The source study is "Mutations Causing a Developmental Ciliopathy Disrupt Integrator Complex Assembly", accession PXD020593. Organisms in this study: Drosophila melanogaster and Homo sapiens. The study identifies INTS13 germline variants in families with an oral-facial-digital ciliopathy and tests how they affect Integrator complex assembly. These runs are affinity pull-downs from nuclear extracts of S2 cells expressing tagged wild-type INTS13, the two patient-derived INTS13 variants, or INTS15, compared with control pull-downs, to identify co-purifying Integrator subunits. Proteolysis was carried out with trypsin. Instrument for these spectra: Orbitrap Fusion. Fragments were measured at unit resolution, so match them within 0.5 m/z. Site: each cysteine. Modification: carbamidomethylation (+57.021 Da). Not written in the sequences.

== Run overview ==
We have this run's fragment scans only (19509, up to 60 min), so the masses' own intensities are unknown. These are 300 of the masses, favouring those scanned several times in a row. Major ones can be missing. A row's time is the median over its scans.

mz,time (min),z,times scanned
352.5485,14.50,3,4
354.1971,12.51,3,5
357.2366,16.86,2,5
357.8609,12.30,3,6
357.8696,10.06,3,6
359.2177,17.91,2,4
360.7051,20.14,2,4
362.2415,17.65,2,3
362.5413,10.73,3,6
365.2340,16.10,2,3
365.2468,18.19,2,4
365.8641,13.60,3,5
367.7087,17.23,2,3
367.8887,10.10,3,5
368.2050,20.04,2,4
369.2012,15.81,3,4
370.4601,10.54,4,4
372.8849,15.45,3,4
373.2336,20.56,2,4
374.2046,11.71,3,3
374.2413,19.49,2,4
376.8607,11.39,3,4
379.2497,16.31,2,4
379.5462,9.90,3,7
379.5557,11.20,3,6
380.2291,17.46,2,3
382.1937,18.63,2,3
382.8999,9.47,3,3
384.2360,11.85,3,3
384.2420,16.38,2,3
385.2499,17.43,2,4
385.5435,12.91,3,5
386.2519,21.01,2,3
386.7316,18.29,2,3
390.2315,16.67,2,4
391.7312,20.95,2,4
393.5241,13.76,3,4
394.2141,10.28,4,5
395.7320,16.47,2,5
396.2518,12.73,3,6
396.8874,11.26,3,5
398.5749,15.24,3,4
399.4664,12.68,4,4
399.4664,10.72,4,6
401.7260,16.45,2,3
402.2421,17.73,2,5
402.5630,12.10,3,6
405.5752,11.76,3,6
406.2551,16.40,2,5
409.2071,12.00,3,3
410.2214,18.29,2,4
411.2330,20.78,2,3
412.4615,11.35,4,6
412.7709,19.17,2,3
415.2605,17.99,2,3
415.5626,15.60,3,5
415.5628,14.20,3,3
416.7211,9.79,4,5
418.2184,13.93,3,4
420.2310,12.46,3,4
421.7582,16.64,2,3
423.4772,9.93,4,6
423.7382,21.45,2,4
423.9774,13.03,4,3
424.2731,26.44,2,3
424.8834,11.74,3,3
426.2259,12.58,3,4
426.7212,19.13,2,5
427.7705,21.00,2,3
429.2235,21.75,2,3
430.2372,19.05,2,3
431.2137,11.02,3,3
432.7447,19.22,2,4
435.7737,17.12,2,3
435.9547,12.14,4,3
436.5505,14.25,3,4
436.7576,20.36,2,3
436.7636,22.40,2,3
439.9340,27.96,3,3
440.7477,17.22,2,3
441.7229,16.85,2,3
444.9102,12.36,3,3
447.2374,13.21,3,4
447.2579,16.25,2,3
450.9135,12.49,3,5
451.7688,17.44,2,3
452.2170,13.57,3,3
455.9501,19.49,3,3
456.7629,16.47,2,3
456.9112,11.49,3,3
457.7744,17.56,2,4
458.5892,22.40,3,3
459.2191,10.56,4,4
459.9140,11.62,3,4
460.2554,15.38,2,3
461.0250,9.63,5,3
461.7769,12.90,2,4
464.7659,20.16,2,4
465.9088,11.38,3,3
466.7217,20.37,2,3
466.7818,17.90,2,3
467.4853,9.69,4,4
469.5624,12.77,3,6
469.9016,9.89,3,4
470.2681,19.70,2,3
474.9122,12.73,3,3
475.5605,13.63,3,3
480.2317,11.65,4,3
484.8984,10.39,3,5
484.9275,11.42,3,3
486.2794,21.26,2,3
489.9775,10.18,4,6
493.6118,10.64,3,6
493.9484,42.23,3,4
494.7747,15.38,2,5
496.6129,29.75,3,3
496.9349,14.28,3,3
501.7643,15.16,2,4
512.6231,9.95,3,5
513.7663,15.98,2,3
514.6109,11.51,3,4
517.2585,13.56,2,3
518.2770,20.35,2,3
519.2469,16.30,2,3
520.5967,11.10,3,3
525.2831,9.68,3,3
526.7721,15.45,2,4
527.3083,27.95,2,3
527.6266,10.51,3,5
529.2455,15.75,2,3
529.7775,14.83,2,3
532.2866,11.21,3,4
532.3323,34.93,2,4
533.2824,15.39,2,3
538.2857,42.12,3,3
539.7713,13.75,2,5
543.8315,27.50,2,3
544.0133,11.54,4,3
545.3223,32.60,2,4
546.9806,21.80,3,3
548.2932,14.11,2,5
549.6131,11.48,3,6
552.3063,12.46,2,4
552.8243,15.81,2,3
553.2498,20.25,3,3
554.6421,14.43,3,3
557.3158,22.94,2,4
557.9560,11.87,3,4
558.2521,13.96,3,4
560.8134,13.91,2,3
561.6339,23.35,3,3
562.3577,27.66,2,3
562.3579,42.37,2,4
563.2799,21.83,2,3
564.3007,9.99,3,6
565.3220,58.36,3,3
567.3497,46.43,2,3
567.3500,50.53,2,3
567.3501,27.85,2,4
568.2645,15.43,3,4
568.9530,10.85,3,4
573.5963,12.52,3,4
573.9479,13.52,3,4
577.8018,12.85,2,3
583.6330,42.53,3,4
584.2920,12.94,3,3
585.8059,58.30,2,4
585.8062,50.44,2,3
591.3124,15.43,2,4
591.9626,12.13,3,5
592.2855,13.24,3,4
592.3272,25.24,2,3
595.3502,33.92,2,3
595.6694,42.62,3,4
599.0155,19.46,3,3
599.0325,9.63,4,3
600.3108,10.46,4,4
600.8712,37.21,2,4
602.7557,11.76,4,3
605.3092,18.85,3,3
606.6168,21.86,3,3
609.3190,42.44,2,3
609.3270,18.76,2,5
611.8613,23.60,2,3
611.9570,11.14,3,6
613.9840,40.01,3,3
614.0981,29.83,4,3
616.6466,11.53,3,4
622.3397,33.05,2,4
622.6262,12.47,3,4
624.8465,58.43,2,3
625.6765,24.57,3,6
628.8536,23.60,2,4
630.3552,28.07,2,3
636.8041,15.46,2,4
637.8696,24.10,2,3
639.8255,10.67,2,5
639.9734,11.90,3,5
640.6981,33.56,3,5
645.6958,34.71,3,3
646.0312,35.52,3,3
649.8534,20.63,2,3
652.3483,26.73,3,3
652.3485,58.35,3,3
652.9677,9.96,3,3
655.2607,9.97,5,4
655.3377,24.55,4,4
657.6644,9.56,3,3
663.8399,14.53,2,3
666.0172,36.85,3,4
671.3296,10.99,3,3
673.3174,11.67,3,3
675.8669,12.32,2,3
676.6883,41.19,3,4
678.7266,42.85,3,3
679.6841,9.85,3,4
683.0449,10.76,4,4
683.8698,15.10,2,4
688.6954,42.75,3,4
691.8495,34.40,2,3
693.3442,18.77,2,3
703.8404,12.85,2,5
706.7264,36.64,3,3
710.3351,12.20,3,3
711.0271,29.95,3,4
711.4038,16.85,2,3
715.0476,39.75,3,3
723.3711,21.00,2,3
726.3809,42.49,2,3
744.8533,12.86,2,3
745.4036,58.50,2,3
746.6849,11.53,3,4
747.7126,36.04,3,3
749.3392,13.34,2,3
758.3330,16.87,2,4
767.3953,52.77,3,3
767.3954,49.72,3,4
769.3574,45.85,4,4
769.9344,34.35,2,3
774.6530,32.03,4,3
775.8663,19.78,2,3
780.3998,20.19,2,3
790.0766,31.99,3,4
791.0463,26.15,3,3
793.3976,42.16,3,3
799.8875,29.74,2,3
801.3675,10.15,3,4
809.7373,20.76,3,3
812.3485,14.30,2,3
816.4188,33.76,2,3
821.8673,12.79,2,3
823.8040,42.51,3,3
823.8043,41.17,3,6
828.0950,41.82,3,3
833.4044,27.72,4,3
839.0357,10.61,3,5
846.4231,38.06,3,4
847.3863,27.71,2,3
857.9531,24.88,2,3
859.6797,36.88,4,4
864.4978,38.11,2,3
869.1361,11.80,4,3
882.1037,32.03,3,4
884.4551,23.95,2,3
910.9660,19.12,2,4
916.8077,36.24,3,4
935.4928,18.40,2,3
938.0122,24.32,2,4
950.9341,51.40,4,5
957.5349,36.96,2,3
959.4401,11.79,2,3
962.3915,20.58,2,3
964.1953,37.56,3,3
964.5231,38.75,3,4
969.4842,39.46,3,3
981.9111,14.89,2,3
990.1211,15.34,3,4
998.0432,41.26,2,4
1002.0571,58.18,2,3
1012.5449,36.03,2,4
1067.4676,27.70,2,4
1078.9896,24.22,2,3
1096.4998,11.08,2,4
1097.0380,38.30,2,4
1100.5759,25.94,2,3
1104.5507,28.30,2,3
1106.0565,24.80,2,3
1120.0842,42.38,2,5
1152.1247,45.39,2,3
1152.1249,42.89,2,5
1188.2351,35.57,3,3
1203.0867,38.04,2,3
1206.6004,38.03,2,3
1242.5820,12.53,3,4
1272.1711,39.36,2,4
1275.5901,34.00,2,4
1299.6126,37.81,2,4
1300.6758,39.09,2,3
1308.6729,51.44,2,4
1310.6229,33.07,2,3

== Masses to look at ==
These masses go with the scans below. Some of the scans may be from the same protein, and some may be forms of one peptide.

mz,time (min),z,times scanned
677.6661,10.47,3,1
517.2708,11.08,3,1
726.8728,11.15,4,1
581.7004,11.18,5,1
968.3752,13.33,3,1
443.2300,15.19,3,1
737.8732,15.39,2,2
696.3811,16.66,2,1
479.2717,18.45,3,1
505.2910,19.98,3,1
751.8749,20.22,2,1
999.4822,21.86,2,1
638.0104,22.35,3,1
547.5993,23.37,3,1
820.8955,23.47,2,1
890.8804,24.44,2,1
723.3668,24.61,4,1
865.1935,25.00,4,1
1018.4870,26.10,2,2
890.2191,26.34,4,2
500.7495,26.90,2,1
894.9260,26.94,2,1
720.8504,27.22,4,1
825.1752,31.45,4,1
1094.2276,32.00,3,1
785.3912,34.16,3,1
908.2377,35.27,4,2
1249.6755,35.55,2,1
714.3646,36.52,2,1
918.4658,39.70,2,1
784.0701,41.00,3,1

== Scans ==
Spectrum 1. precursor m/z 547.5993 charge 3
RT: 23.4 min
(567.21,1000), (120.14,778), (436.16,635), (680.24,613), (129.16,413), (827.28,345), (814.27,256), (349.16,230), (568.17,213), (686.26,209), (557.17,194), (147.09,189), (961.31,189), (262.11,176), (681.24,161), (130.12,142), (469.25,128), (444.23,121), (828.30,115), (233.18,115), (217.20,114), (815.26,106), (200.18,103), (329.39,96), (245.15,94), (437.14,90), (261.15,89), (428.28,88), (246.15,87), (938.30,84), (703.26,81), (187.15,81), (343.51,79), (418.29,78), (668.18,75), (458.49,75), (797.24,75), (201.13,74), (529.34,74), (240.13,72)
Fragment annotation:
m/z 147.09: y1 +K
m/z 262.11: y2 +D
m/z 349.16: y3 +S
m/z 436.16: y4 +S
m/z 567.21: y5 +M
m/z 680.24: y6 +L
m/z 827.28: y7 +F
m/z 200.18: b2 +AK
m/z 329.39: b3 +E
m/z 444.23: b4 +D
m/z 557.17: b5 +L
m/z 686.26: b6 +E
m/z 343.51: b6++
m/z 814.27: b7 +Q
m/z 961.31: b8 +F
m/z 129.16: y1-H2O
m/z 245.15: y2-NH3
m/z 418.29: y4-H2O
m/z 469.25: y8-H2O++
m/z 668.18: b6-H2O
m/z 797.24: b7-NH3
m/z 120.14: imm(F)
m/z 437.14: y4 isotope
m/z 568.17: y5 isotope
m/z 681.24: y6 isotope
m/z 815.26: b7 isotope
m/z 828.30: y7 isotope
Assignment: AKEDLEQFLMSSDK (prob. 99%)

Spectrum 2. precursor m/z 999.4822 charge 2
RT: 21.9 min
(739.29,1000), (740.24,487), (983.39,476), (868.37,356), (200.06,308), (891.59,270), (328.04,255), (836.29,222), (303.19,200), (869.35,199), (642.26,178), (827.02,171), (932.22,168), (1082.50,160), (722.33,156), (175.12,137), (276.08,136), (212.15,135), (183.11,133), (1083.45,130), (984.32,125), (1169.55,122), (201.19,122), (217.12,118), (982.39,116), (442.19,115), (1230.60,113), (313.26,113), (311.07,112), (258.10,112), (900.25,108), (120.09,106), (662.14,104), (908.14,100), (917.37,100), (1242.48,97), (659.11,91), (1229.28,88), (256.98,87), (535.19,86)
Fragment annotation:
m/z 175.12: y1 +R
m/z 303.19: y2 +Q
m/z 642.26: y5 +PLE
m/z 739.29: y6 +P
m/z 868.37: y7 +E
m/z 983.39: y8 +D
m/z 1082.50: y9 +V
m/z 836.29: y14++
m/z 200.06: b2 +AQ
m/z 328.04: b3 +Q
m/z 722.33: y6-NH3
m/z 183.11: b2-NH3
m/z 311.07: b3-NH3
m/z 1242.48: b11-NH3
m/z 120.09: imm(F)
m/z 740.24: y6 isotope
m/z 869.35: y7 isotope
m/z 984.32: y8 isotope
m/z 1083.45: y9 isotope
Assignment: AQQPNTEFVDEPPLEQR (prob. 99%)

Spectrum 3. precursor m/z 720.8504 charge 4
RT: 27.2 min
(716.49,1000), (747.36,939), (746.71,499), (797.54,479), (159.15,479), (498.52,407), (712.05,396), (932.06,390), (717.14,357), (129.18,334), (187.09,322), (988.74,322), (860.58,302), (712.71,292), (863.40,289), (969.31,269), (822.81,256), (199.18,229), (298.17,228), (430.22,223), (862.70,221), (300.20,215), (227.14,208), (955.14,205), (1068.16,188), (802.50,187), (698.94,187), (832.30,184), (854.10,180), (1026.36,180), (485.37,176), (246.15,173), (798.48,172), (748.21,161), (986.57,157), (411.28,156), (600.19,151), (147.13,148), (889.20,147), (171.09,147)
Fragment annotation:
m/z 147.13: y1 +K
m/z 430.22: y3 +PW
m/z 832.30: y6 +NQC
m/z 969.31: y7 +H
m/z 485.37: y7++
m/z 747.36: y12++
m/z 498.52: y12+++
m/z 797.54: y13++ +T
m/z 863.40: y14++ +M
m/z 955.14: y16++ +AL
m/z 1068.16: y18++ +PE
m/z 712.71: y18+++
m/z 889.20: y22+++
m/z 129.18: y1-H2O
m/z 199.18: b2-NH3
m/z 600.19: b5-H2O
m/z 1026.36: b9-NH3
m/z 854.10: y14-H2O++ or y21-H2O+++
m/z 716.49: parent-H2O++++
m/z 159.15: imm(W)
Assignment: QSSWEKPEALMTPAELLHNQCPWK (prob. 99%)

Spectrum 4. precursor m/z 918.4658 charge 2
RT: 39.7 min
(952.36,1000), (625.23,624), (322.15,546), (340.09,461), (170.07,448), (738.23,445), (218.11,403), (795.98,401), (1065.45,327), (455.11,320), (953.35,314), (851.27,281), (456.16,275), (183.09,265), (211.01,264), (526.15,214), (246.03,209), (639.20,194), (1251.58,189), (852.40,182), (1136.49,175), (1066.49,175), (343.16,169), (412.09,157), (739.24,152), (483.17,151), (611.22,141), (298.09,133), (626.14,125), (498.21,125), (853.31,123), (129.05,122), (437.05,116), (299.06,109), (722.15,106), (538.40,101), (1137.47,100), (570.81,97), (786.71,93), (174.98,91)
Fragment annotation:
m/z 174.98: y1 +R
m/z 322.15: y2 +F
m/z 437.05: y3 +D
m/z 538.40: y4 +T
m/z 625.23: y5 +S
m/z 738.23: y6 +I
m/z 851.27: y7 +L
m/z 952.36: y8 +T
m/z 1065.45: y9 +I
m/z 1136.49: y10 +A
m/z 1251.58: y11 +D
m/z 795.98: y14++ +PLE
m/z 246.03: b2 +NM
m/z 343.16: b3 +P
m/z 218.11: a2
m/z 626.14: y5 isotope
m/z 739.24: y6 isotope
m/z 852.40: y7 isotope
m/z 953.35: y8 isotope
m/z 1066.49: y9 isotope
m/z 1137.47: y10 isotope
Assignment: NMPLEDAITLISTDFR (prob. 99%)

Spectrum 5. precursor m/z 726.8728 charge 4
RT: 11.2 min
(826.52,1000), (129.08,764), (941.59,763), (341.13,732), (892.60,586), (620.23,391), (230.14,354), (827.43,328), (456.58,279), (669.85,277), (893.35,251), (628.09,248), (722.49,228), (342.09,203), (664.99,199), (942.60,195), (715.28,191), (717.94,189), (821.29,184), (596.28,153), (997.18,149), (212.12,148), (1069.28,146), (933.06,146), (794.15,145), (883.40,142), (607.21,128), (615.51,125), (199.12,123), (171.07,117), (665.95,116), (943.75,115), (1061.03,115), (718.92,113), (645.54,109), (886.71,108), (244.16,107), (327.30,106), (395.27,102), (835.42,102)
Fragment annotation:
m/z 244.16: y2 +PK
m/z 341.13: y3 +P
m/z 171.07: y3++
m/z 883.40: y9
m/z 715.28: y14++
m/z 893.35: y17++ +VQQ
m/z 941.59: y18++ +P
m/z 628.09: y18+++
m/z 826.52: y24+++
m/z 892.60: y26+++ +PT
m/z 230.14: b2 +TK
m/z 327.30: b3 +P
m/z 129.08: y1-H2O
m/z 395.27: y4-NH3
m/z 212.12: b2-H2O
m/z 794.15: b23+++ or y23+++
Assignment: TKPTPGGQQQPVQQHSNAHAAESIAPPK (prob. 90%)

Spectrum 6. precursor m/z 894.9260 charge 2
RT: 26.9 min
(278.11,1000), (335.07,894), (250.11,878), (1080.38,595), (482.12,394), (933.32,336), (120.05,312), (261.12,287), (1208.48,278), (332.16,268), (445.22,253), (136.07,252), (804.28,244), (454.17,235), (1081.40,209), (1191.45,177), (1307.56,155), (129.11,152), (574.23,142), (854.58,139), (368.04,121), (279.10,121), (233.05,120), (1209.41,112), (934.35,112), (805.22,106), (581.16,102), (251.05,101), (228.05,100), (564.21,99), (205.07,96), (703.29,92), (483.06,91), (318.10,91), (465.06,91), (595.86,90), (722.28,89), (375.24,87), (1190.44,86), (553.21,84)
Fragment annotation:
m/z 261.12: y2 +NK
m/z 332.16: y3 +A
m/z 445.22: y4 +L
m/z 574.23: y5 +E
m/z 703.29: y6 +E
m/z 804.28: y7 +T
m/z 933.32: y8 +E
m/z 1080.38: y9 +F
m/z 1208.48: y10 +Q
m/z 1307.56: y11 +V
m/z 278.11: b2 +NY
m/z 335.07: b3 +G
m/z 482.12: b4 +F
m/z 581.16: b5 +V
m/z 129.11: y1-H2O
m/z 1190.44: y10-H2O
m/z 1191.45: y10-NH3
m/z 595.86: y10-H2O++
m/z 318.10: b3-NH3
m/z 465.06: b4-NH3
m/z 564.21: b5-NH3
m/z 250.11: a2
m/z 454.17: a4
m/z 553.21: a5
m/z 120.05: imm(F)
m/z 136.07: imm(Y)
m/z 483.06: b4 isotope
m/z 805.22: y7 isotope
m/z 934.35: y8 isotope
m/z 1081.40: y9 isotope
m/z 1209.41: y10 isotope
Assignment: NYGFVQFETEELANK (prob. 99%)

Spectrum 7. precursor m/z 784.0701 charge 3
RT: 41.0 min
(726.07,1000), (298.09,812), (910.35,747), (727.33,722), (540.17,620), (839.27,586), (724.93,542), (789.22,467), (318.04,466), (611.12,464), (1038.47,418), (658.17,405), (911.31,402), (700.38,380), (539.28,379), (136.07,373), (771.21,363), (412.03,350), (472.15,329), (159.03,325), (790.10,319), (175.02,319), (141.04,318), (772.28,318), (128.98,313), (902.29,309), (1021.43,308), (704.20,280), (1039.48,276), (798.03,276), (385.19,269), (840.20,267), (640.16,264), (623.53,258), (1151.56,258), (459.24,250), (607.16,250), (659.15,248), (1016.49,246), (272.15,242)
Fragment annotation:
m/z 540.17: y4
m/z 839.27: y6 +LW
m/z 910.35: y7 +A
m/z 1038.47: y8 +Q
m/z 1151.56: y9 +L
m/z 724.93: y12++ +PAE
m/z 318.04: b3 +AMD
m/z 789.22: b8
m/z 902.29: b9 +I
m/z 128.98: y1-H2O
m/z 658.17: b7-H2O
m/z 175.02: a2
m/z 1021.43: b19++ or y8-NH3
m/z 136.07: imm(Y)
m/z 159.03: imm(W)
m/z 840.20: y6 isotope
m/z 911.31: y7 isotope
m/z 1039.48: y8 isotope
Assignment: AMDLSGTLIPAELQALWTEYK (prob. 90%)

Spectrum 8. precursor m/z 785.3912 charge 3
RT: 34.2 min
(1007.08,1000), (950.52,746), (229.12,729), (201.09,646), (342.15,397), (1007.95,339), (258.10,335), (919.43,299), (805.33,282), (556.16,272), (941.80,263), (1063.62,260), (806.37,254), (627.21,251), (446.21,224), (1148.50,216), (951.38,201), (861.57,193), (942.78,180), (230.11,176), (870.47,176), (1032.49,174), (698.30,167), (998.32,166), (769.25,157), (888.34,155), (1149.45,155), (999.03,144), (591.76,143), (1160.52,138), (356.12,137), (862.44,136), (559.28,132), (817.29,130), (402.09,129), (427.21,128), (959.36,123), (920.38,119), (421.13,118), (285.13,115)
Fragment annotation:
m/z 817.29: y8
m/z 888.34: y9 +A
m/z 959.36: y10 +A
m/z 285.13: b4
m/z 356.12: b5 +A
m/z 427.21: b6 +A
m/z 556.16: b14++
m/z 591.76: b15++ +A
m/z 805.33: b21++
m/z 258.10: y2-NH3
m/z 627.21: b8 or b16++
m/z 698.30: b9 or b18++
m/z 769.25: b10 or b20++
Assignment: AAAAAAAEAAAAAEAAAAAAAEAAAEQK (prob. 90%)

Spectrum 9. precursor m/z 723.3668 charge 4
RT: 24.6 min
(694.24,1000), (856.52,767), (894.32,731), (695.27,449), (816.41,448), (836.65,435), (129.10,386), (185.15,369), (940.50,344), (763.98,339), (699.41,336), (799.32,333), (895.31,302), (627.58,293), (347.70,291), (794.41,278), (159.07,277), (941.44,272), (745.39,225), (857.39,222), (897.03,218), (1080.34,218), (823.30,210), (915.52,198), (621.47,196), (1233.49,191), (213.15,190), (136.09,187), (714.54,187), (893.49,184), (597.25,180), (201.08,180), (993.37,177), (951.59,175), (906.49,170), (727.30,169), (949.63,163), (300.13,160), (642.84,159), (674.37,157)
Fragment annotation:
m/z 597.25: y5
m/z 694.24: y6 +P
m/z 347.70: y6++
m/z 823.30: y7 +E
m/z 894.32: y8 +A
m/z 993.37: y9 +V
m/z 1080.34: y10 +S
m/z 727.30: b6
m/z 642.84: b10++
m/z 699.41: b11++ +L
m/z 763.98: b12++ +E
m/z 799.32: b13++ +A
m/z 856.52: b14++ +N
m/z 949.63: b16++ +VS
m/z 129.10: y1-H2O
m/z 201.08: y2-NH3
m/z 951.59: b8-H2O
m/z 940.50: b16-H2O++
m/z 897.03: y16++ or b15-H2O++
m/z 915.52: b24+++ or y24-H2O+++
m/z 136.09: imm(Y)
m/z 159.07: imm(W)
m/z 695.27: y6 isotope
m/z 895.31: y8 isotope
Assignment: KLENEIKNEWLEANVSVAEPYESAK (prob. 99%)

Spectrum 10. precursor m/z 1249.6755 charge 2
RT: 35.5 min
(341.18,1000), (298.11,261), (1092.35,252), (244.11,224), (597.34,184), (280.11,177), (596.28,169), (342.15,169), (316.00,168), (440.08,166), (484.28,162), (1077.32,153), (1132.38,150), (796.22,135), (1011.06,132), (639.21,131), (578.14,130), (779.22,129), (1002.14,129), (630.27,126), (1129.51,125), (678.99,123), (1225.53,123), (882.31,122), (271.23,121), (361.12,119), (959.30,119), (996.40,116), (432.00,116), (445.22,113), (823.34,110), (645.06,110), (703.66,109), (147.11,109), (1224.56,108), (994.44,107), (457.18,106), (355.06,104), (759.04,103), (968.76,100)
Fragment annotation:
m/z 147.11: y1 +K
m/z 244.11: y2 +P
m/z 341.18: y3 +P
m/z 440.08: y4 +V
m/z 596.28: y6 +GV
m/z 823.34: y8 +NL
m/z 1224.56: y13
m/z 316.00: b3 +DSI
m/z 298.11: b3-H2O
Assignment: DSIYPVTITNAVTGAATNLGVVPPK (prob. 90%)

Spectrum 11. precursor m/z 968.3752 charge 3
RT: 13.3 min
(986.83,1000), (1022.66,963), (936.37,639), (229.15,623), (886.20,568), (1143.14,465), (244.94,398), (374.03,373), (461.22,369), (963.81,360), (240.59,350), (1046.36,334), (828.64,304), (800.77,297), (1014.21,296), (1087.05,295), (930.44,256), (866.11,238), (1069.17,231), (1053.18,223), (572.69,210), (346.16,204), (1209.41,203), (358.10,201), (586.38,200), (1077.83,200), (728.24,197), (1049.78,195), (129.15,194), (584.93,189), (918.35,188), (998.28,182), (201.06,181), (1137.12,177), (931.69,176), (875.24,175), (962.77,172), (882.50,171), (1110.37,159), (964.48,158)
Fragment annotation:
m/z 346.16: y3 +AQK
m/z 461.22: y4 +D
m/z 1046.36: y9
m/z 800.77: y14++
m/z 828.64: y15++ +G
m/z 886.20: y16++ +N
m/z 936.37: y17++ +T
m/z 986.83: y18++ +T
m/z 1022.66: y19++ +A
m/z 1087.05: y20++ +E
m/z 1209.41: y22++ +DE
m/z 229.15: b2 +LD
m/z 358.10: b3 +E
m/z 201.06: a2
m/z 129.15: y1-H2O or y2-H2O++
Assignment: LDEEDEEATTNGDGDHEPEDEDDAQK (prob. 99%)

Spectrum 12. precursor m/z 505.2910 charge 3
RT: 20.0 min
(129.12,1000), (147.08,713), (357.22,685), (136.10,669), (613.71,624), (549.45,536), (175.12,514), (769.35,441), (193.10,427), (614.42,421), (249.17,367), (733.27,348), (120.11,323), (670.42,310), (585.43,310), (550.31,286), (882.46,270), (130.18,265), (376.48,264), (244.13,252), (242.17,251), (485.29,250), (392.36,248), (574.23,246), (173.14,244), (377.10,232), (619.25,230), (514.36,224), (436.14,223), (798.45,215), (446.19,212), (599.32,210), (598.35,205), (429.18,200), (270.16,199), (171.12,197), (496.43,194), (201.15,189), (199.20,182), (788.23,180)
Fragment annotation:
m/z 147.08: y1 +K
m/z 357.22: y3 +PL
m/z 485.29: y4 +K
m/z 598.35: y5 +L
m/z 798.45: y7 +SL
m/z 514.36: y9++ +ND
m/z 585.43: y11++ +AA
m/z 613.71: y12++ +G
m/z 670.42: y13++ +L
m/z 175.12: b2 +SS
m/z 129.12: y1-H2O
m/z 242.17: y2-H2O
m/z 270.16: b3-H2O
Assignment: SSLGAANDSLLKPLK (prob. 99%)

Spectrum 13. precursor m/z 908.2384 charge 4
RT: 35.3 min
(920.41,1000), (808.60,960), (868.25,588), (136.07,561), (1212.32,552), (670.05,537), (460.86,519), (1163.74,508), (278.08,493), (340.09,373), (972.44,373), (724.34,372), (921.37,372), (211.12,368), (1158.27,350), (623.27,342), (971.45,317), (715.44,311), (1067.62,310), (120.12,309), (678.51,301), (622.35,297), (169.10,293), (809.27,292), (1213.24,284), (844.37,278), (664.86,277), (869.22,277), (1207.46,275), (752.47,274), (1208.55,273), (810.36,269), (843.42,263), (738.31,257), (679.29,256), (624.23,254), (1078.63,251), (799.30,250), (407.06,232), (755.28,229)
Fragment annotation:
m/z 623.27: y5
m/z 724.34: y6 +T
m/z 920.41: y8 +PV
m/z 460.86: y8++
m/z 1067.62: y9 +F
m/z 1163.74: y21++
m/z 1212.32: y22++ +P
m/z 808.60: y22+++
m/z 211.12: b2 +IP
m/z 868.25: b9
m/z 1078.63: b11 +PL
m/z 1207.46: b12 +E
m/z 120.12: imm(F)
m/z 869.22: b9 isotope
m/z 921.37: y8 isotope
Assignment: IPGMPGMIAPLEPPTPILSHPESSLFPVTPLTHR (prob. 90%)

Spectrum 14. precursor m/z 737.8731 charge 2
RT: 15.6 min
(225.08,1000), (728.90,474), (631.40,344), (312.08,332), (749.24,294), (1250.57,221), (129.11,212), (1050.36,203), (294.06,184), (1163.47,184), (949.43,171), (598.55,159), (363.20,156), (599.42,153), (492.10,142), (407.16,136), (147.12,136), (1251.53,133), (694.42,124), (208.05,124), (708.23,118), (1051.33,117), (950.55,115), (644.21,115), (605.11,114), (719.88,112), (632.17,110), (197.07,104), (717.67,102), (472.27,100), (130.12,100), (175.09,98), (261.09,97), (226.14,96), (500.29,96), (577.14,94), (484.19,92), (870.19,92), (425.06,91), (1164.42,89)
Fragment annotation:
m/z 147.12: y1 +K
m/z 363.20: y3 +SE
m/z 492.10: y4 +E
m/z 605.11: y5 +I
m/z 749.24: y7 +GS
m/z 949.43: y9 +SI
m/z 1050.36: y10 +T
m/z 1163.47: y11 +L
m/z 1250.57: y12 +S
m/z 694.42: y13++ +H
m/z 225.08: b2 +SH
m/z 312.08: b3 +S
m/z 425.06: b4 +L
m/z 870.19: b9
m/z 129.11: y1-H2O
m/z 294.06: b3-H2O
m/z 407.16: b4-H2O
m/z 708.23: b7-H2O
m/z 197.07: a2
m/z 728.90: parent-H2O++
m/z 950.55: y9 isotope
m/z 1051.33: y10 isotope
m/z 1164.42: y11 isotope
m/z 1251.53: y12 isotope
Assignment: SHSLTSIGSIESEK (prob. 99%)

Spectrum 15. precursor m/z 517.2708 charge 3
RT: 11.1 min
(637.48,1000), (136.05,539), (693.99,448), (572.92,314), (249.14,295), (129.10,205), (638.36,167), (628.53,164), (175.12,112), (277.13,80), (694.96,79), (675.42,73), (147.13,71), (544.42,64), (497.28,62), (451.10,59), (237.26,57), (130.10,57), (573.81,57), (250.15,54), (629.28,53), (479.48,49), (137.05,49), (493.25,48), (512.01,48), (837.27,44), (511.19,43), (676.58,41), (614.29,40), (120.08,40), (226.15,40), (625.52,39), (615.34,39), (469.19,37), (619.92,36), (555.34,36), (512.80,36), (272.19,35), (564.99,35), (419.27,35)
Fragment annotation:
m/z 175.12: y1 +R
m/z 572.92: y9++
m/z 637.48: y10++ +E
m/z 693.99: y11++ +L
m/z 277.13: b2 +YL
m/z 628.53: y10-H2O++
m/z 249.14: a2
m/z 136.05: imm(Y)
Assignment: YLEGEREEQLKR (prob. 90%)

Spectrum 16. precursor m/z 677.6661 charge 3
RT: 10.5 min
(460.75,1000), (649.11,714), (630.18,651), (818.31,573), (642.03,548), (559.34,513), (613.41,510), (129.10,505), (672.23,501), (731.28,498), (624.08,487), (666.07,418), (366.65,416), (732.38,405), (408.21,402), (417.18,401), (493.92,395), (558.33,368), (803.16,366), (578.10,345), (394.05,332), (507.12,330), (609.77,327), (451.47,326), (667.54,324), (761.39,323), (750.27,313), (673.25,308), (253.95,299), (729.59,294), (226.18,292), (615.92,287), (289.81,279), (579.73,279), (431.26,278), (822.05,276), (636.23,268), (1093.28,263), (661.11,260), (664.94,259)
Fragment annotation:
m/z 431.26: y3 +QQR
m/z 559.34: y4 +Q
m/z 630.18: y5 +A
m/z 731.28: y6 +T
m/z 818.31: y7 +S
m/z 1093.28: y10 +SST
m/z 394.05: b4
m/z 507.12: b5 +I
m/z 253.95: b5++
m/z 578.10: b6 +A
m/z 289.81: b6++
m/z 649.11: b7 +A
m/z 750.27: b8 +T
Assignment: HNAAIAATTSSSTSTAQQQR (prob. 99%)

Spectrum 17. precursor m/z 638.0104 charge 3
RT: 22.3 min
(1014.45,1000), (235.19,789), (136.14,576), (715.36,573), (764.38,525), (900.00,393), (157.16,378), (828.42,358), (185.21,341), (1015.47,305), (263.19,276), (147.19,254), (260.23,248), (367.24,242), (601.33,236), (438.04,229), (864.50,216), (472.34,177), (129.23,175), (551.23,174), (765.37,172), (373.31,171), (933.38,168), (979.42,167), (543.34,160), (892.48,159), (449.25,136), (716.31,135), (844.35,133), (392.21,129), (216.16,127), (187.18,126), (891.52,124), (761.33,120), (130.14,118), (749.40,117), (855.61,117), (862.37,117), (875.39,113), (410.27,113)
Fragment annotation:
m/z 147.19: y1 +K
m/z 260.23: y2 +L
m/z 373.31: y3 +I
m/z 187.18: y3++
m/z 472.34: y4 +V
m/z 601.33: y5 +E
m/z 764.38: y6 +Y
m/z 892.48: y7 +Q
m/z 979.42: y8 +S
m/z 864.50: y15++
m/z 900.00: y16++ +A
m/z 185.21: b2 +LA
m/z 551.23: b5 +DNH
m/z 761.33: b7 +PL
m/z 862.37: b8 +T
m/z 933.38: b9 +A
m/z 855.61: y15-H2O++
m/z 844.35: b8-H2O
m/z 157.16: a2
m/z 136.14: imm(Y)
m/z 765.37: y6 isotope
Assignment: LADNHPLTASQYEVILK (prob. 99%)

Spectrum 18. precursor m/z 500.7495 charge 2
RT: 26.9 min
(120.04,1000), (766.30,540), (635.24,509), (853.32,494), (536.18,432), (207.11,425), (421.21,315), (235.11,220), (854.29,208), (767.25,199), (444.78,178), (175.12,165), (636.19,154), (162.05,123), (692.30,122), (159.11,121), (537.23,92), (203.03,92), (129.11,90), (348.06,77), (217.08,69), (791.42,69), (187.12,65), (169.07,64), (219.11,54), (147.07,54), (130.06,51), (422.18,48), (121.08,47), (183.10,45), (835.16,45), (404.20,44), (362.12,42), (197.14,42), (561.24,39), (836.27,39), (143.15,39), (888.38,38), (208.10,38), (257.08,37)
Fragment annotation:
m/z 175.12: y1 +R
m/z 421.21: y3 +FV
m/z 536.18: y4 +D
m/z 635.24: y5 +V
m/z 766.30: y6 +M
m/z 853.32: y7 +S
m/z 235.11: b2 +FS
m/z 257.08: y2-NH3
m/z 404.20: y3-NH3
m/z 217.08: b2-H2O
m/z 348.06: b3-H2O
m/z 207.11: a2
m/z 422.18: y3 isotope
m/z 537.23: y4 isotope
m/z 636.19: y5 isotope
m/z 767.25: y6 isotope
m/z 854.29: y7 isotope
Assignment: FSMVDFVR (prob. 99%)

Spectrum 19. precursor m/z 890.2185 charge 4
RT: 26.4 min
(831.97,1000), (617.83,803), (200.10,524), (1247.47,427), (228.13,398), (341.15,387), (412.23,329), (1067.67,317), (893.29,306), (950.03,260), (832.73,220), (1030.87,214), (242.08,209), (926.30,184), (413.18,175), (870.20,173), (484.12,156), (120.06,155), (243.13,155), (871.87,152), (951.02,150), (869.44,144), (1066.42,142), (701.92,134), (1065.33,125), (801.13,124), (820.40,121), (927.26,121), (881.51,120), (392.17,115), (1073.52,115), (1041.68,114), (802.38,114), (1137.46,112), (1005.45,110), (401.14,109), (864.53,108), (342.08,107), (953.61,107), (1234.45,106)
Fragment annotation:
m/z 412.23: y4
m/z 1005.45: y18++
m/z 1247.47: y22++
m/z 831.97: y22+++
m/z 869.44: y23+++ +I
m/z 893.29: y24+++ +A
m/z 926.30: y25+++ +V
m/z 950.03: y26+++ +A
m/z 1030.87: y28+++ +NQ
m/z 1073.52: y29+++ +Q
m/z 228.13: b2 +NL
m/z 341.15: b3 +L
m/z 881.51: b8
m/z 1065.33: b10 +AI
m/z 864.53: b8-NH3
m/z 200.10: a2 or y2-H2O
Assignment: NLLQNQAVAIPEEQAVKDEEREDSLVNLPPAK (prob. 90%)

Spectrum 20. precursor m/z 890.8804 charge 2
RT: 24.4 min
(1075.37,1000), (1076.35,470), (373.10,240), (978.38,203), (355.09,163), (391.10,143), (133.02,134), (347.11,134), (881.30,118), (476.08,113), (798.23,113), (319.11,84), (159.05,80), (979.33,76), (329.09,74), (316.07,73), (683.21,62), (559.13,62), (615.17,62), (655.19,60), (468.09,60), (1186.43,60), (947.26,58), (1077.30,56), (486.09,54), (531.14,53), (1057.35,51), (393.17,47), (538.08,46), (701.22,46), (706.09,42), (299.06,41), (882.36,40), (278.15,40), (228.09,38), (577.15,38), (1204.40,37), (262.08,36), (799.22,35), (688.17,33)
Fragment annotation:
m/z 278.15: y2 +MK
m/z 393.17: y3 +D
m/z 655.19: y5 +YV
m/z 881.30: y7 +PE
m/z 978.38: y8 +P
m/z 1075.37: y9 +P
m/z 538.08: y9++
m/z 1204.40: y10 +E
m/z 391.10: b3 +ETC
m/z 577.15: b4 +W
m/z 706.09: b5 +E
m/z 1057.35: y9-H2O
m/z 1186.43: y10-H2O
m/z 373.10: b3-H2O
m/z 559.13: b4-H2O
m/z 688.17: b5-H2O
m/z 159.05: imm(W)
m/z 1076.35: y9 isotope
Assignment: ETCWEPPPEYVDMK (prob. 99%)

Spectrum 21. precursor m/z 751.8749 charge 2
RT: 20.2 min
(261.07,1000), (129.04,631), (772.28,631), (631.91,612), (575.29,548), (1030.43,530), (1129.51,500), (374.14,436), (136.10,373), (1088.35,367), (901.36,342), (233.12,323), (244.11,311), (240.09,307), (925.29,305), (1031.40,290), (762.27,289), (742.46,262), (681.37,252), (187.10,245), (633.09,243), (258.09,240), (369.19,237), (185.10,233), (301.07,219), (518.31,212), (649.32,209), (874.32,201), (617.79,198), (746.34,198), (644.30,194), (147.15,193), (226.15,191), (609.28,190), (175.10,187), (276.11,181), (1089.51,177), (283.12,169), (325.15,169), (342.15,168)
Fragment annotation:
m/z 147.15: y1 +K
m/z 276.11: y2 +E
m/z 772.28: y8
m/z 901.36: y9 +E
m/z 1030.43: y10 +E
m/z 1129.51: y11 +V
m/z 261.07: b2 +ME
m/z 374.14: b3 +I
m/z 129.04: y1-H2O
m/z 258.09: y2-H2O
m/z 233.12: a2
m/z 1031.40: y10 isotope
Assignment: MEIVEEPTVAAGEK (prob. 99%)

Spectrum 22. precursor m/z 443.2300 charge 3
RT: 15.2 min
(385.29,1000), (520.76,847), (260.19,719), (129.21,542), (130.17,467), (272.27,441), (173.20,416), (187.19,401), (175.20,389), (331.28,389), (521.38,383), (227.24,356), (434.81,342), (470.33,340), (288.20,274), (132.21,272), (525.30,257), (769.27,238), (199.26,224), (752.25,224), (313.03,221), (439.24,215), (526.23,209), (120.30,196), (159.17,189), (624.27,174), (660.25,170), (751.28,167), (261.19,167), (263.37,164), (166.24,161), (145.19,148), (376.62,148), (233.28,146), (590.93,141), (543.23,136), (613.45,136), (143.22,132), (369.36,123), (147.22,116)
Fragment annotation:
m/z 175.20: y1 +R
m/z 331.28: y2 +R
m/z 166.24: y2++
m/z 543.23: y4 +PD
m/z 272.27: y4++
m/z 769.27: y6 +PE
m/z 385.29: y6++
m/z 434.81: y7++ +V
m/z 470.33: y8++ +A
m/z 520.76: y9++ +T
m/z 288.20: b2 +TW
m/z 525.30: y4-H2O
m/z 260.19: a2
m/z 159.17: imm(W)
Assignment: TWTAVPEPDRR (prob. 99%)

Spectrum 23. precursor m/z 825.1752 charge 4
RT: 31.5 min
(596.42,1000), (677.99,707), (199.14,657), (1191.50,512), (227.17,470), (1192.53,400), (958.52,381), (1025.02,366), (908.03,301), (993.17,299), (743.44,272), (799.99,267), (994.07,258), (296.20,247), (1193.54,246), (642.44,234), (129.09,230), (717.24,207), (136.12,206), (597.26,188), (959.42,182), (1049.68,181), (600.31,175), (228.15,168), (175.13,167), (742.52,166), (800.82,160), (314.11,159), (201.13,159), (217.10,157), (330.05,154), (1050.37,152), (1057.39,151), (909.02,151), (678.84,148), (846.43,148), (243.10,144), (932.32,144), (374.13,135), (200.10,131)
Fragment annotation:
m/z 175.13: y1 +R
m/z 717.24: y6
m/z 846.43: y7 +E
m/z 993.17: y8 +F
m/z 1191.50: y10 +PT
m/z 596.42: y10++
m/z 677.99: y11++ +Y
m/z 743.44: y12++ +M
m/z 799.99: y13++ +L
m/z 908.03: y15++ +SE
m/z 958.52: y16++ +T
m/z 227.17: b2 +IL
m/z 314.11: b3 +S
m/z 642.44: b12++
m/z 742.52: b14++ +VT
m/z 296.20: b3-H2O
m/z 1050.37: b10-NH3
m/z 199.14: a2
m/z 136.12: imm(Y)
m/z 1192.53: y10 isotope
Assignment: ILSIMNKPAVTDVTSELMYPTFEAVKEDR (prob. 99%)

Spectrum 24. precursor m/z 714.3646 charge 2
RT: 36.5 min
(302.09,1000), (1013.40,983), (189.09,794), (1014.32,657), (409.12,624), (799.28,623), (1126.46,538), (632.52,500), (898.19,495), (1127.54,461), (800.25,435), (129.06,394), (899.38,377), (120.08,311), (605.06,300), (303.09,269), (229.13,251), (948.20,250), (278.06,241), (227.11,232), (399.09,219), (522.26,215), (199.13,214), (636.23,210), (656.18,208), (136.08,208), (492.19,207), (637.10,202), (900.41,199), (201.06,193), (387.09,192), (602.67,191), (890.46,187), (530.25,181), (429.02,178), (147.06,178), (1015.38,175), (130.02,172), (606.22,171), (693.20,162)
Fragment annotation:
m/z 147.06: y1 +K
m/z 409.12: y3 +FD
m/z 522.26: y4 +I
m/z 636.23: y5 +N
m/z 799.28: y6 +Y
m/z 898.19: y7 +V
m/z 1013.40: y8 +D
m/z 1126.46: y9 +L
m/z 189.09: b2 +MG
m/z 302.09: b3 +L
m/z 530.25: b5 +LD
m/z 129.06: y1-H2O
m/z 387.09: a4
m/z 120.08: imm(F)
m/z 136.08: imm(Y)
m/z 1014.32: y8 isotope
m/z 1127.54: y9 isotope
Assignment: MGLLDVYNIFDK (prob. 99%)

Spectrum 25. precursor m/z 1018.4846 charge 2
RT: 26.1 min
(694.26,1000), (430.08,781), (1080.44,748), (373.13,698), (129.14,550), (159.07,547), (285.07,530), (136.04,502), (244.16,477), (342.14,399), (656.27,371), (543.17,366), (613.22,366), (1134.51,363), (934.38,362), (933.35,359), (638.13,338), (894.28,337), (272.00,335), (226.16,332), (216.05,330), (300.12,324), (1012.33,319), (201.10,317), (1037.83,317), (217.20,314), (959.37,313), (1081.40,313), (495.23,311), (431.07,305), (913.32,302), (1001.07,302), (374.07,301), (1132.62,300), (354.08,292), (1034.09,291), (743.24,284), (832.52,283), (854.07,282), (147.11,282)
Against scan 9, this peptide measures about 854.48 Da lighter. Recurring here: scan 9's y6, y8 and y10.
Fragment annotation:
m/z 147.11: y1 +K
m/z 694.26: y6
m/z 894.28: y8 +AE
m/z 1080.44: y10 +SV
m/z 244.16: b2 +NE
m/z 430.08: b3 +W
m/z 543.17: b4 +L
m/z 743.24: b6 +EA
m/z 216.05: a2
m/z 136.04: imm(Y)
m/z 159.07: imm(W)
m/z 431.07: b3 isotope
m/z 1081.40: y10 isotope
Assignment: NEWLEANVSVAEPYESAK (prob. 90%)

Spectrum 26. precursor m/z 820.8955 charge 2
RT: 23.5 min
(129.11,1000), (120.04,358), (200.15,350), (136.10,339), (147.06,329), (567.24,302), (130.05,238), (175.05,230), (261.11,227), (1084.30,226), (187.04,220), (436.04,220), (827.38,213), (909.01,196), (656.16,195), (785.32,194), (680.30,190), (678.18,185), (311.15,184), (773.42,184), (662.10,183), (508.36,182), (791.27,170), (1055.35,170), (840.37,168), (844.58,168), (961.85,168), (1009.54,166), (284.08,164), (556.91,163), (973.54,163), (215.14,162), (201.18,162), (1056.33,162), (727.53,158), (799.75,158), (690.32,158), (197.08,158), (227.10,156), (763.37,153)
The same neutral mass as scan 1, at another charge and at about the same time. Shared peaks include that scan's b2, y1, y4, y5, y6 and y7.
Fragment annotation:
m/z 147.06: y1 +K
m/z 436.04: y4 +SSD
m/z 567.24: y5 +M
m/z 680.30: y6 +L
m/z 827.38: y7 +F
m/z 785.32: y13++
m/z 200.15: b2 +AK
m/z 690.32: b12++
m/z 129.11: y1-H2O
m/z 311.15: b3-H2O
m/z 120.04: imm(F)
Assignment: AKEDLEQFLMSSDK (prob. 99%)

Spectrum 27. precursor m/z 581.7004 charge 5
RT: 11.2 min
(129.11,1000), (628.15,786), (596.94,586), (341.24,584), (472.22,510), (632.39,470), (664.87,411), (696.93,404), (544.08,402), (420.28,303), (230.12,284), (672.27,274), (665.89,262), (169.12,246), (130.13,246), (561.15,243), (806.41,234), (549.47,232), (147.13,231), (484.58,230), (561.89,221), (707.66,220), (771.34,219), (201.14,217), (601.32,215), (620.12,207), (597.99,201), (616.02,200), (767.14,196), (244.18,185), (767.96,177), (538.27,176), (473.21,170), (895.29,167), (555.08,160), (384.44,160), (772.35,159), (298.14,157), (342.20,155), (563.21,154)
Same neutral mass as scan 5, in a different charge state and at about the same time. Recurring here: that scan's b2, y2, y3 and y18+++.
Fragment annotation:
m/z 147.13: y1 +K
m/z 244.18: y2 +P
m/z 341.24: y3 +P
m/z 628.15: y18+++
m/z 230.12: b2 +TK
m/z 384.44: b8++
m/z 895.29: b9 +Q
m/z 129.11: y1-H2O
Assignment: TKPTPGGQQQPVQQHSNAHAAESIAPPK (prob. 90%)

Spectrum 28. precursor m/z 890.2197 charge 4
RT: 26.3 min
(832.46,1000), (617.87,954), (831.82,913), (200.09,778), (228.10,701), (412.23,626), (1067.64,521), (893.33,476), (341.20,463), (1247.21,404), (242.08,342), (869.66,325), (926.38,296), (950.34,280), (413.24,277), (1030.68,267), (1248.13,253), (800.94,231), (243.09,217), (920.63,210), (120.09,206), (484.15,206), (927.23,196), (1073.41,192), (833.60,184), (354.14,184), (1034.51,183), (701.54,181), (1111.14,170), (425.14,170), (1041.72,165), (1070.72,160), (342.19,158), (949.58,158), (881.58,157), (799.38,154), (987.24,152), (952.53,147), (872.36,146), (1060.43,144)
Same precursor as scan 19 and at about the same time. Recurring here: scan 19's y4, y22++, y22+++, y23+++, y24+++, y25+++, y28+++ and y29+++.
Fragment annotation:
m/z 412.23: y4
m/z 1247.21: y22++
m/z 831.82: y22+++
m/z 869.66: y23+++ +I
m/z 893.33: y24+++ +A
m/z 926.38: y25+++ +V
m/z 1030.68: y28+++ +NQA
m/z 1073.41: y29+++ +Q
m/z 228.10: b2 +NL
m/z 341.20: b3 +L
m/z 881.58: b8
m/z 952.53: b9 +A
m/z 200.09: a2 or y2-H2O
m/z 799.38: y14++ or y21+++
m/z 920.63: y16++ or y9-H2O
Assignment: NLLQNQAVAIPEEQAVKDEEREDSLVNLPPAK (prob. 90%)

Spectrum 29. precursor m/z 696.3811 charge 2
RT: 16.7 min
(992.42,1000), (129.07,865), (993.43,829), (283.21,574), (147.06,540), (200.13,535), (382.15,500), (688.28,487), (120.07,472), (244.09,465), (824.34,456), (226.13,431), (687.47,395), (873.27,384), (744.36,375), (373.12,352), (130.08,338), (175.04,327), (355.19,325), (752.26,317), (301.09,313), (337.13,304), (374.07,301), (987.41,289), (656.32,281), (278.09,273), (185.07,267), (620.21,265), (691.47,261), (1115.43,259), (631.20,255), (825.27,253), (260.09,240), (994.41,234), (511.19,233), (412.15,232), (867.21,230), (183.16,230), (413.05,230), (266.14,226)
Fragment annotation:
m/z 147.06: y1 +K
m/z 373.12: y3 +PE
m/z 656.32: y6 +PSV
m/z 824.34: y8 +PA
m/z 992.42: y10 +PA
m/z 200.13: b2 +QA
m/z 301.09: b3 +T
m/z 129.07: y1-H2O
m/z 183.16: b2-NH3
m/z 382.15: b4-H2O
m/z 355.19: y3-H2O or y7-H2O++
m/z 687.47: parent-H2O++
m/z 688.28: parent-NH3++
m/z 825.27: y8 isotope
Assignment: QATVPAPAPSVPEK (prob. 95%)

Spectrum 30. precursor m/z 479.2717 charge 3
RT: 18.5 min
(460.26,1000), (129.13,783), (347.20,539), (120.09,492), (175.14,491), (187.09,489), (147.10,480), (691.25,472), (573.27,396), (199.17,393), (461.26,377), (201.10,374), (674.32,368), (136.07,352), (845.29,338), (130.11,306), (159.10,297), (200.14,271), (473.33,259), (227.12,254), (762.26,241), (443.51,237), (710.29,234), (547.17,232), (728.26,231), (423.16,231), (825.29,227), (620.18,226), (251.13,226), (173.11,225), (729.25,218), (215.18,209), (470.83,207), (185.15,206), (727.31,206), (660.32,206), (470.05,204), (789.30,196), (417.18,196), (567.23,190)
Fragment annotation:
m/z 175.14: y1 +R
m/z 347.20: y3 +TA
m/z 460.26: y4 +L
m/z 573.27: y5 +L
m/z 674.32: y6 +T
m/z 620.18: b7
m/z 691.25: b8 +A
m/z 762.26: b9 +A
m/z 727.31: y7-H2O
m/z 423.16: b10-H2O++
m/z 461.26: y4 isotope
Assignment: GPHVTGAAATLLTAR (prob. 99%)

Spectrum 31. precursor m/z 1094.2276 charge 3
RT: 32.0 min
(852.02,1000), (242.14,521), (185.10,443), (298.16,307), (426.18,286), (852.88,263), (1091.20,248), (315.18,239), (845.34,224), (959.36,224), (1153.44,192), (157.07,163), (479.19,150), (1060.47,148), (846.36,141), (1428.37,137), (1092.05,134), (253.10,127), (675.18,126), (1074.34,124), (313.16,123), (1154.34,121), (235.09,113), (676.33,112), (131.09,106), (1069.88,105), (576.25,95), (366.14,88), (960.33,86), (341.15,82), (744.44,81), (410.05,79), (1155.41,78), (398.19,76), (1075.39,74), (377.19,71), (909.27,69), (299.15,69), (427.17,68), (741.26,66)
Fragment annotation:
m/z 377.19: y3 +TTR
m/z 845.34: y8
m/z 959.36: y9 +N
m/z 1074.34: y10 +D
m/z 852.02: y16++
m/z 1091.20: y20++
m/z 1428.37: y26++
m/z 185.10: b2 +LA
m/z 298.16: b3 +L
m/z 426.18: b4 +Q
m/z 157.07: a2
m/z 398.19: a4
m/z 427.17: b4 isotope
m/z 846.36: y8 isotope
m/z 960.33: y9 isotope
m/z 1075.39: y10 isotope
Assignment: LALQPDSIYVPHMLPPSAYLDNPSNAVTTR (prob. 90%)

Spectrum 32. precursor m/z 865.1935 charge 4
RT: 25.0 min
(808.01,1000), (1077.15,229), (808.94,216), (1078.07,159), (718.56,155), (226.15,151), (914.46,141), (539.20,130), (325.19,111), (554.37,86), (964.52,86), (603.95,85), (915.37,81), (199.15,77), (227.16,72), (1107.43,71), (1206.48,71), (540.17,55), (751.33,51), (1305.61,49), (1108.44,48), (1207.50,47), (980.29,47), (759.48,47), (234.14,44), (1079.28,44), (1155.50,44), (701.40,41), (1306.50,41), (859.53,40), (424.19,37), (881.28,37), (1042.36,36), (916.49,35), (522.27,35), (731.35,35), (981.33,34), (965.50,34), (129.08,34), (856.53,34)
Fragment annotation:
m/z 914.46: y7
m/z 1042.36: y8 +Q
m/z 1155.50: y9 +L
m/z 759.48: y12++ +PQH
m/z 808.01: y13++ +P
m/z 964.52: y16++ +VVD
m/z 1077.15: y18++ +PQ
m/z 718.56: y18+++
m/z 751.33: b7
m/z 1107.43: b10 +LEN
m/z 554.37: b10++
m/z 1206.48: b11 +V
m/z 603.95: b11++
m/z 1305.61: b12 +V
m/z 199.15: a2
m/z 915.37: y7 isotope
m/z 1108.44: b10 isotope
m/z 1207.50: b11 isotope
m/z 1306.50: b12 isotope
Assignment: IIMANAHLENVVPQVVDPPQHLQPQQEEQR (prob. 90%)

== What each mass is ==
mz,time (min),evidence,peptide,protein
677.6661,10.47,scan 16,HNAAIAATTSSSTSTAQQQR,"Uncharacterized protein, isoform H (Q9VG05)"
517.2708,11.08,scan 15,YLEGEREEQLKR,Neos
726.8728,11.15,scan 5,TKPTPGGQQQPVQQHSNAHAAESIAPPK,"Uncharacterized protein, isoform H (Q9VG05)"
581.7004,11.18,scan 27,TKPTPGGQQQPVQQHSNAHAAESIAPPK,"Uncharacterized protein, isoform H (Q9VG05)"
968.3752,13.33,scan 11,LDEEDEEATTNGDGDHEPEDEDDAQK,MOG interacting and ectopic P-granules protein 1 (Q3KN57)
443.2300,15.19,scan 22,TWTAVPEPDRR,Prp40
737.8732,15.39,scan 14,SHSLTSIGSIESEK,Prp40
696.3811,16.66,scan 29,QATVPAPAPSVPEK,"Uncharacterized protein, isoform H (Q9VG05)"
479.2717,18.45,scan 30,GPHVTGAAATLLTAR,Prp5
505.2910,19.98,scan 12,SSLGAANDSLLKPLK,MOG interacting and ectopic P-granules protein 1 (Q3KN57)
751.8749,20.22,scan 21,MEIVEEPTVAAGEK,Prp5
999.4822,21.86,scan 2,AQQPNTEFVDEPPLEQR,Wdr33
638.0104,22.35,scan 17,LADNHPLTASQYEVILK,Neos
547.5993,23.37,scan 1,AKEDLEQFLMSSDK,Prp40
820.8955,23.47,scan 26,AKEDLEQFLMSSDK,Prp40
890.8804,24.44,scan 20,ETCWEPPPEYVDMK,Prp40
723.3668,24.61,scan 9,KLENEIKNEWLEANVSVAEPYESAK,Prp40
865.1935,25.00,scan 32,IIMANAHLENVVPQVVDPPQHLQPQQEEQR,MESR4
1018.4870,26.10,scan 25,NEWLEANVSVAEPYESAK,Prp40
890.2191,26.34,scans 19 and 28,NLLQNQAVAIPEEQAVKDEEREDSLVNLPPAK,MESR4
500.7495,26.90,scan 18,FSMVDFVR,MESR4
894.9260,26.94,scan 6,NYGFVQFETEELANK,Neos
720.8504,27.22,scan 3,QSSWEKPEALMTPAELLHNQCPWK,Prp40
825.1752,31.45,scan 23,ILSIMNKPAVTDVTSELMYPTFEAVKEDR,Neos
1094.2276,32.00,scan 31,LALQPDSIYVPHMLPPSAYLDNPSNAVTTR,Wdr33
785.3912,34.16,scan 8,AAAAAAAEAAAAAEAAAAAAAEAAAEQK,"Uncharacterized protein, isoform H (Q9VG05)"
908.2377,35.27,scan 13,IPGMPGMIAPLEPPTPILSHPESSLFPVTPLTHR,MESR4
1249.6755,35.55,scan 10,DSIYPVTITNAVTGAATNLGVVPPK,MOG interacting and ectopic P-granules protein 1 (Q3KN57)
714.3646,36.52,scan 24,MGLLDVYNIFDK,"Uncharacterized protein, isoform H (Q9VG05)"
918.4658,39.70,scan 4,NMPLEDAITLISTDFR,Neos
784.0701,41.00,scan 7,AMDLSGTLIPAELQALWTEYK,Prp5

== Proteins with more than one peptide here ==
- Scans 1, 3, 9, 14, 20, 22, 25 and 26: 7 peptides of LD24714p (Prp40, Q9VQK5, Drosophila melanogaster). These scans cover residues 75-98, 116-129, 299-312, 331-341, 581-605 and 685-698 of its 806 residues.
- Scans 2 and 31: 2 peptides of LD24014p (Wdr33, Q9VNG2, Drosophila melanogaster). These scans cover residues 107-136 and 682-698 of its 807 residues.
- Scans 4, 6, 15, 17 and 23: 5 peptides of HL05936p (Neos, Q7KLX0, Drosophila melanogaster). These scans cover residues 65-79, 223-238, 272-300 and 324-352 of its 383 residues.
- Scans 5, 8, 16, 24, 27 and 29: 5 peptides of Uncharacterized protein, isoform H (Dmel\CG7518, Q9VG05, Drosophila melanogaster). These scans cover residues 479-490, 614-633, 1360-1373, 1385-1412 and 1678-1705 of its 2464 residues.
- Scans 7, 21 and 30: 3 peptides of Probable ATP-dependent RNA helicase DDX46 (Prp5, Q9VXW2, Drosophila melanogaster). These scans cover residues 328-341, 875-895 and 1072-1086 of its 1224 residues.
- Scans 10, 11 and 12: 3 peptides of MOG interacting and ectopic P-granules protein 1 (CG42245-RA, Q3KN57, Drosophila melanogaster). These scans cover residues 131-156, 396-420 and 1112-1126 of its 1152 residues.
- Scans 13, 18, 19, 28 and 32: 4 peptides of Misexpression suppressor of ras 4, isoform A (MESR4, A1ZAV3, Drosophila melanogaster). These scans cover residues 885-914, 1032-1039, 1543-1574 and 1827-1860 of its 2171 residues.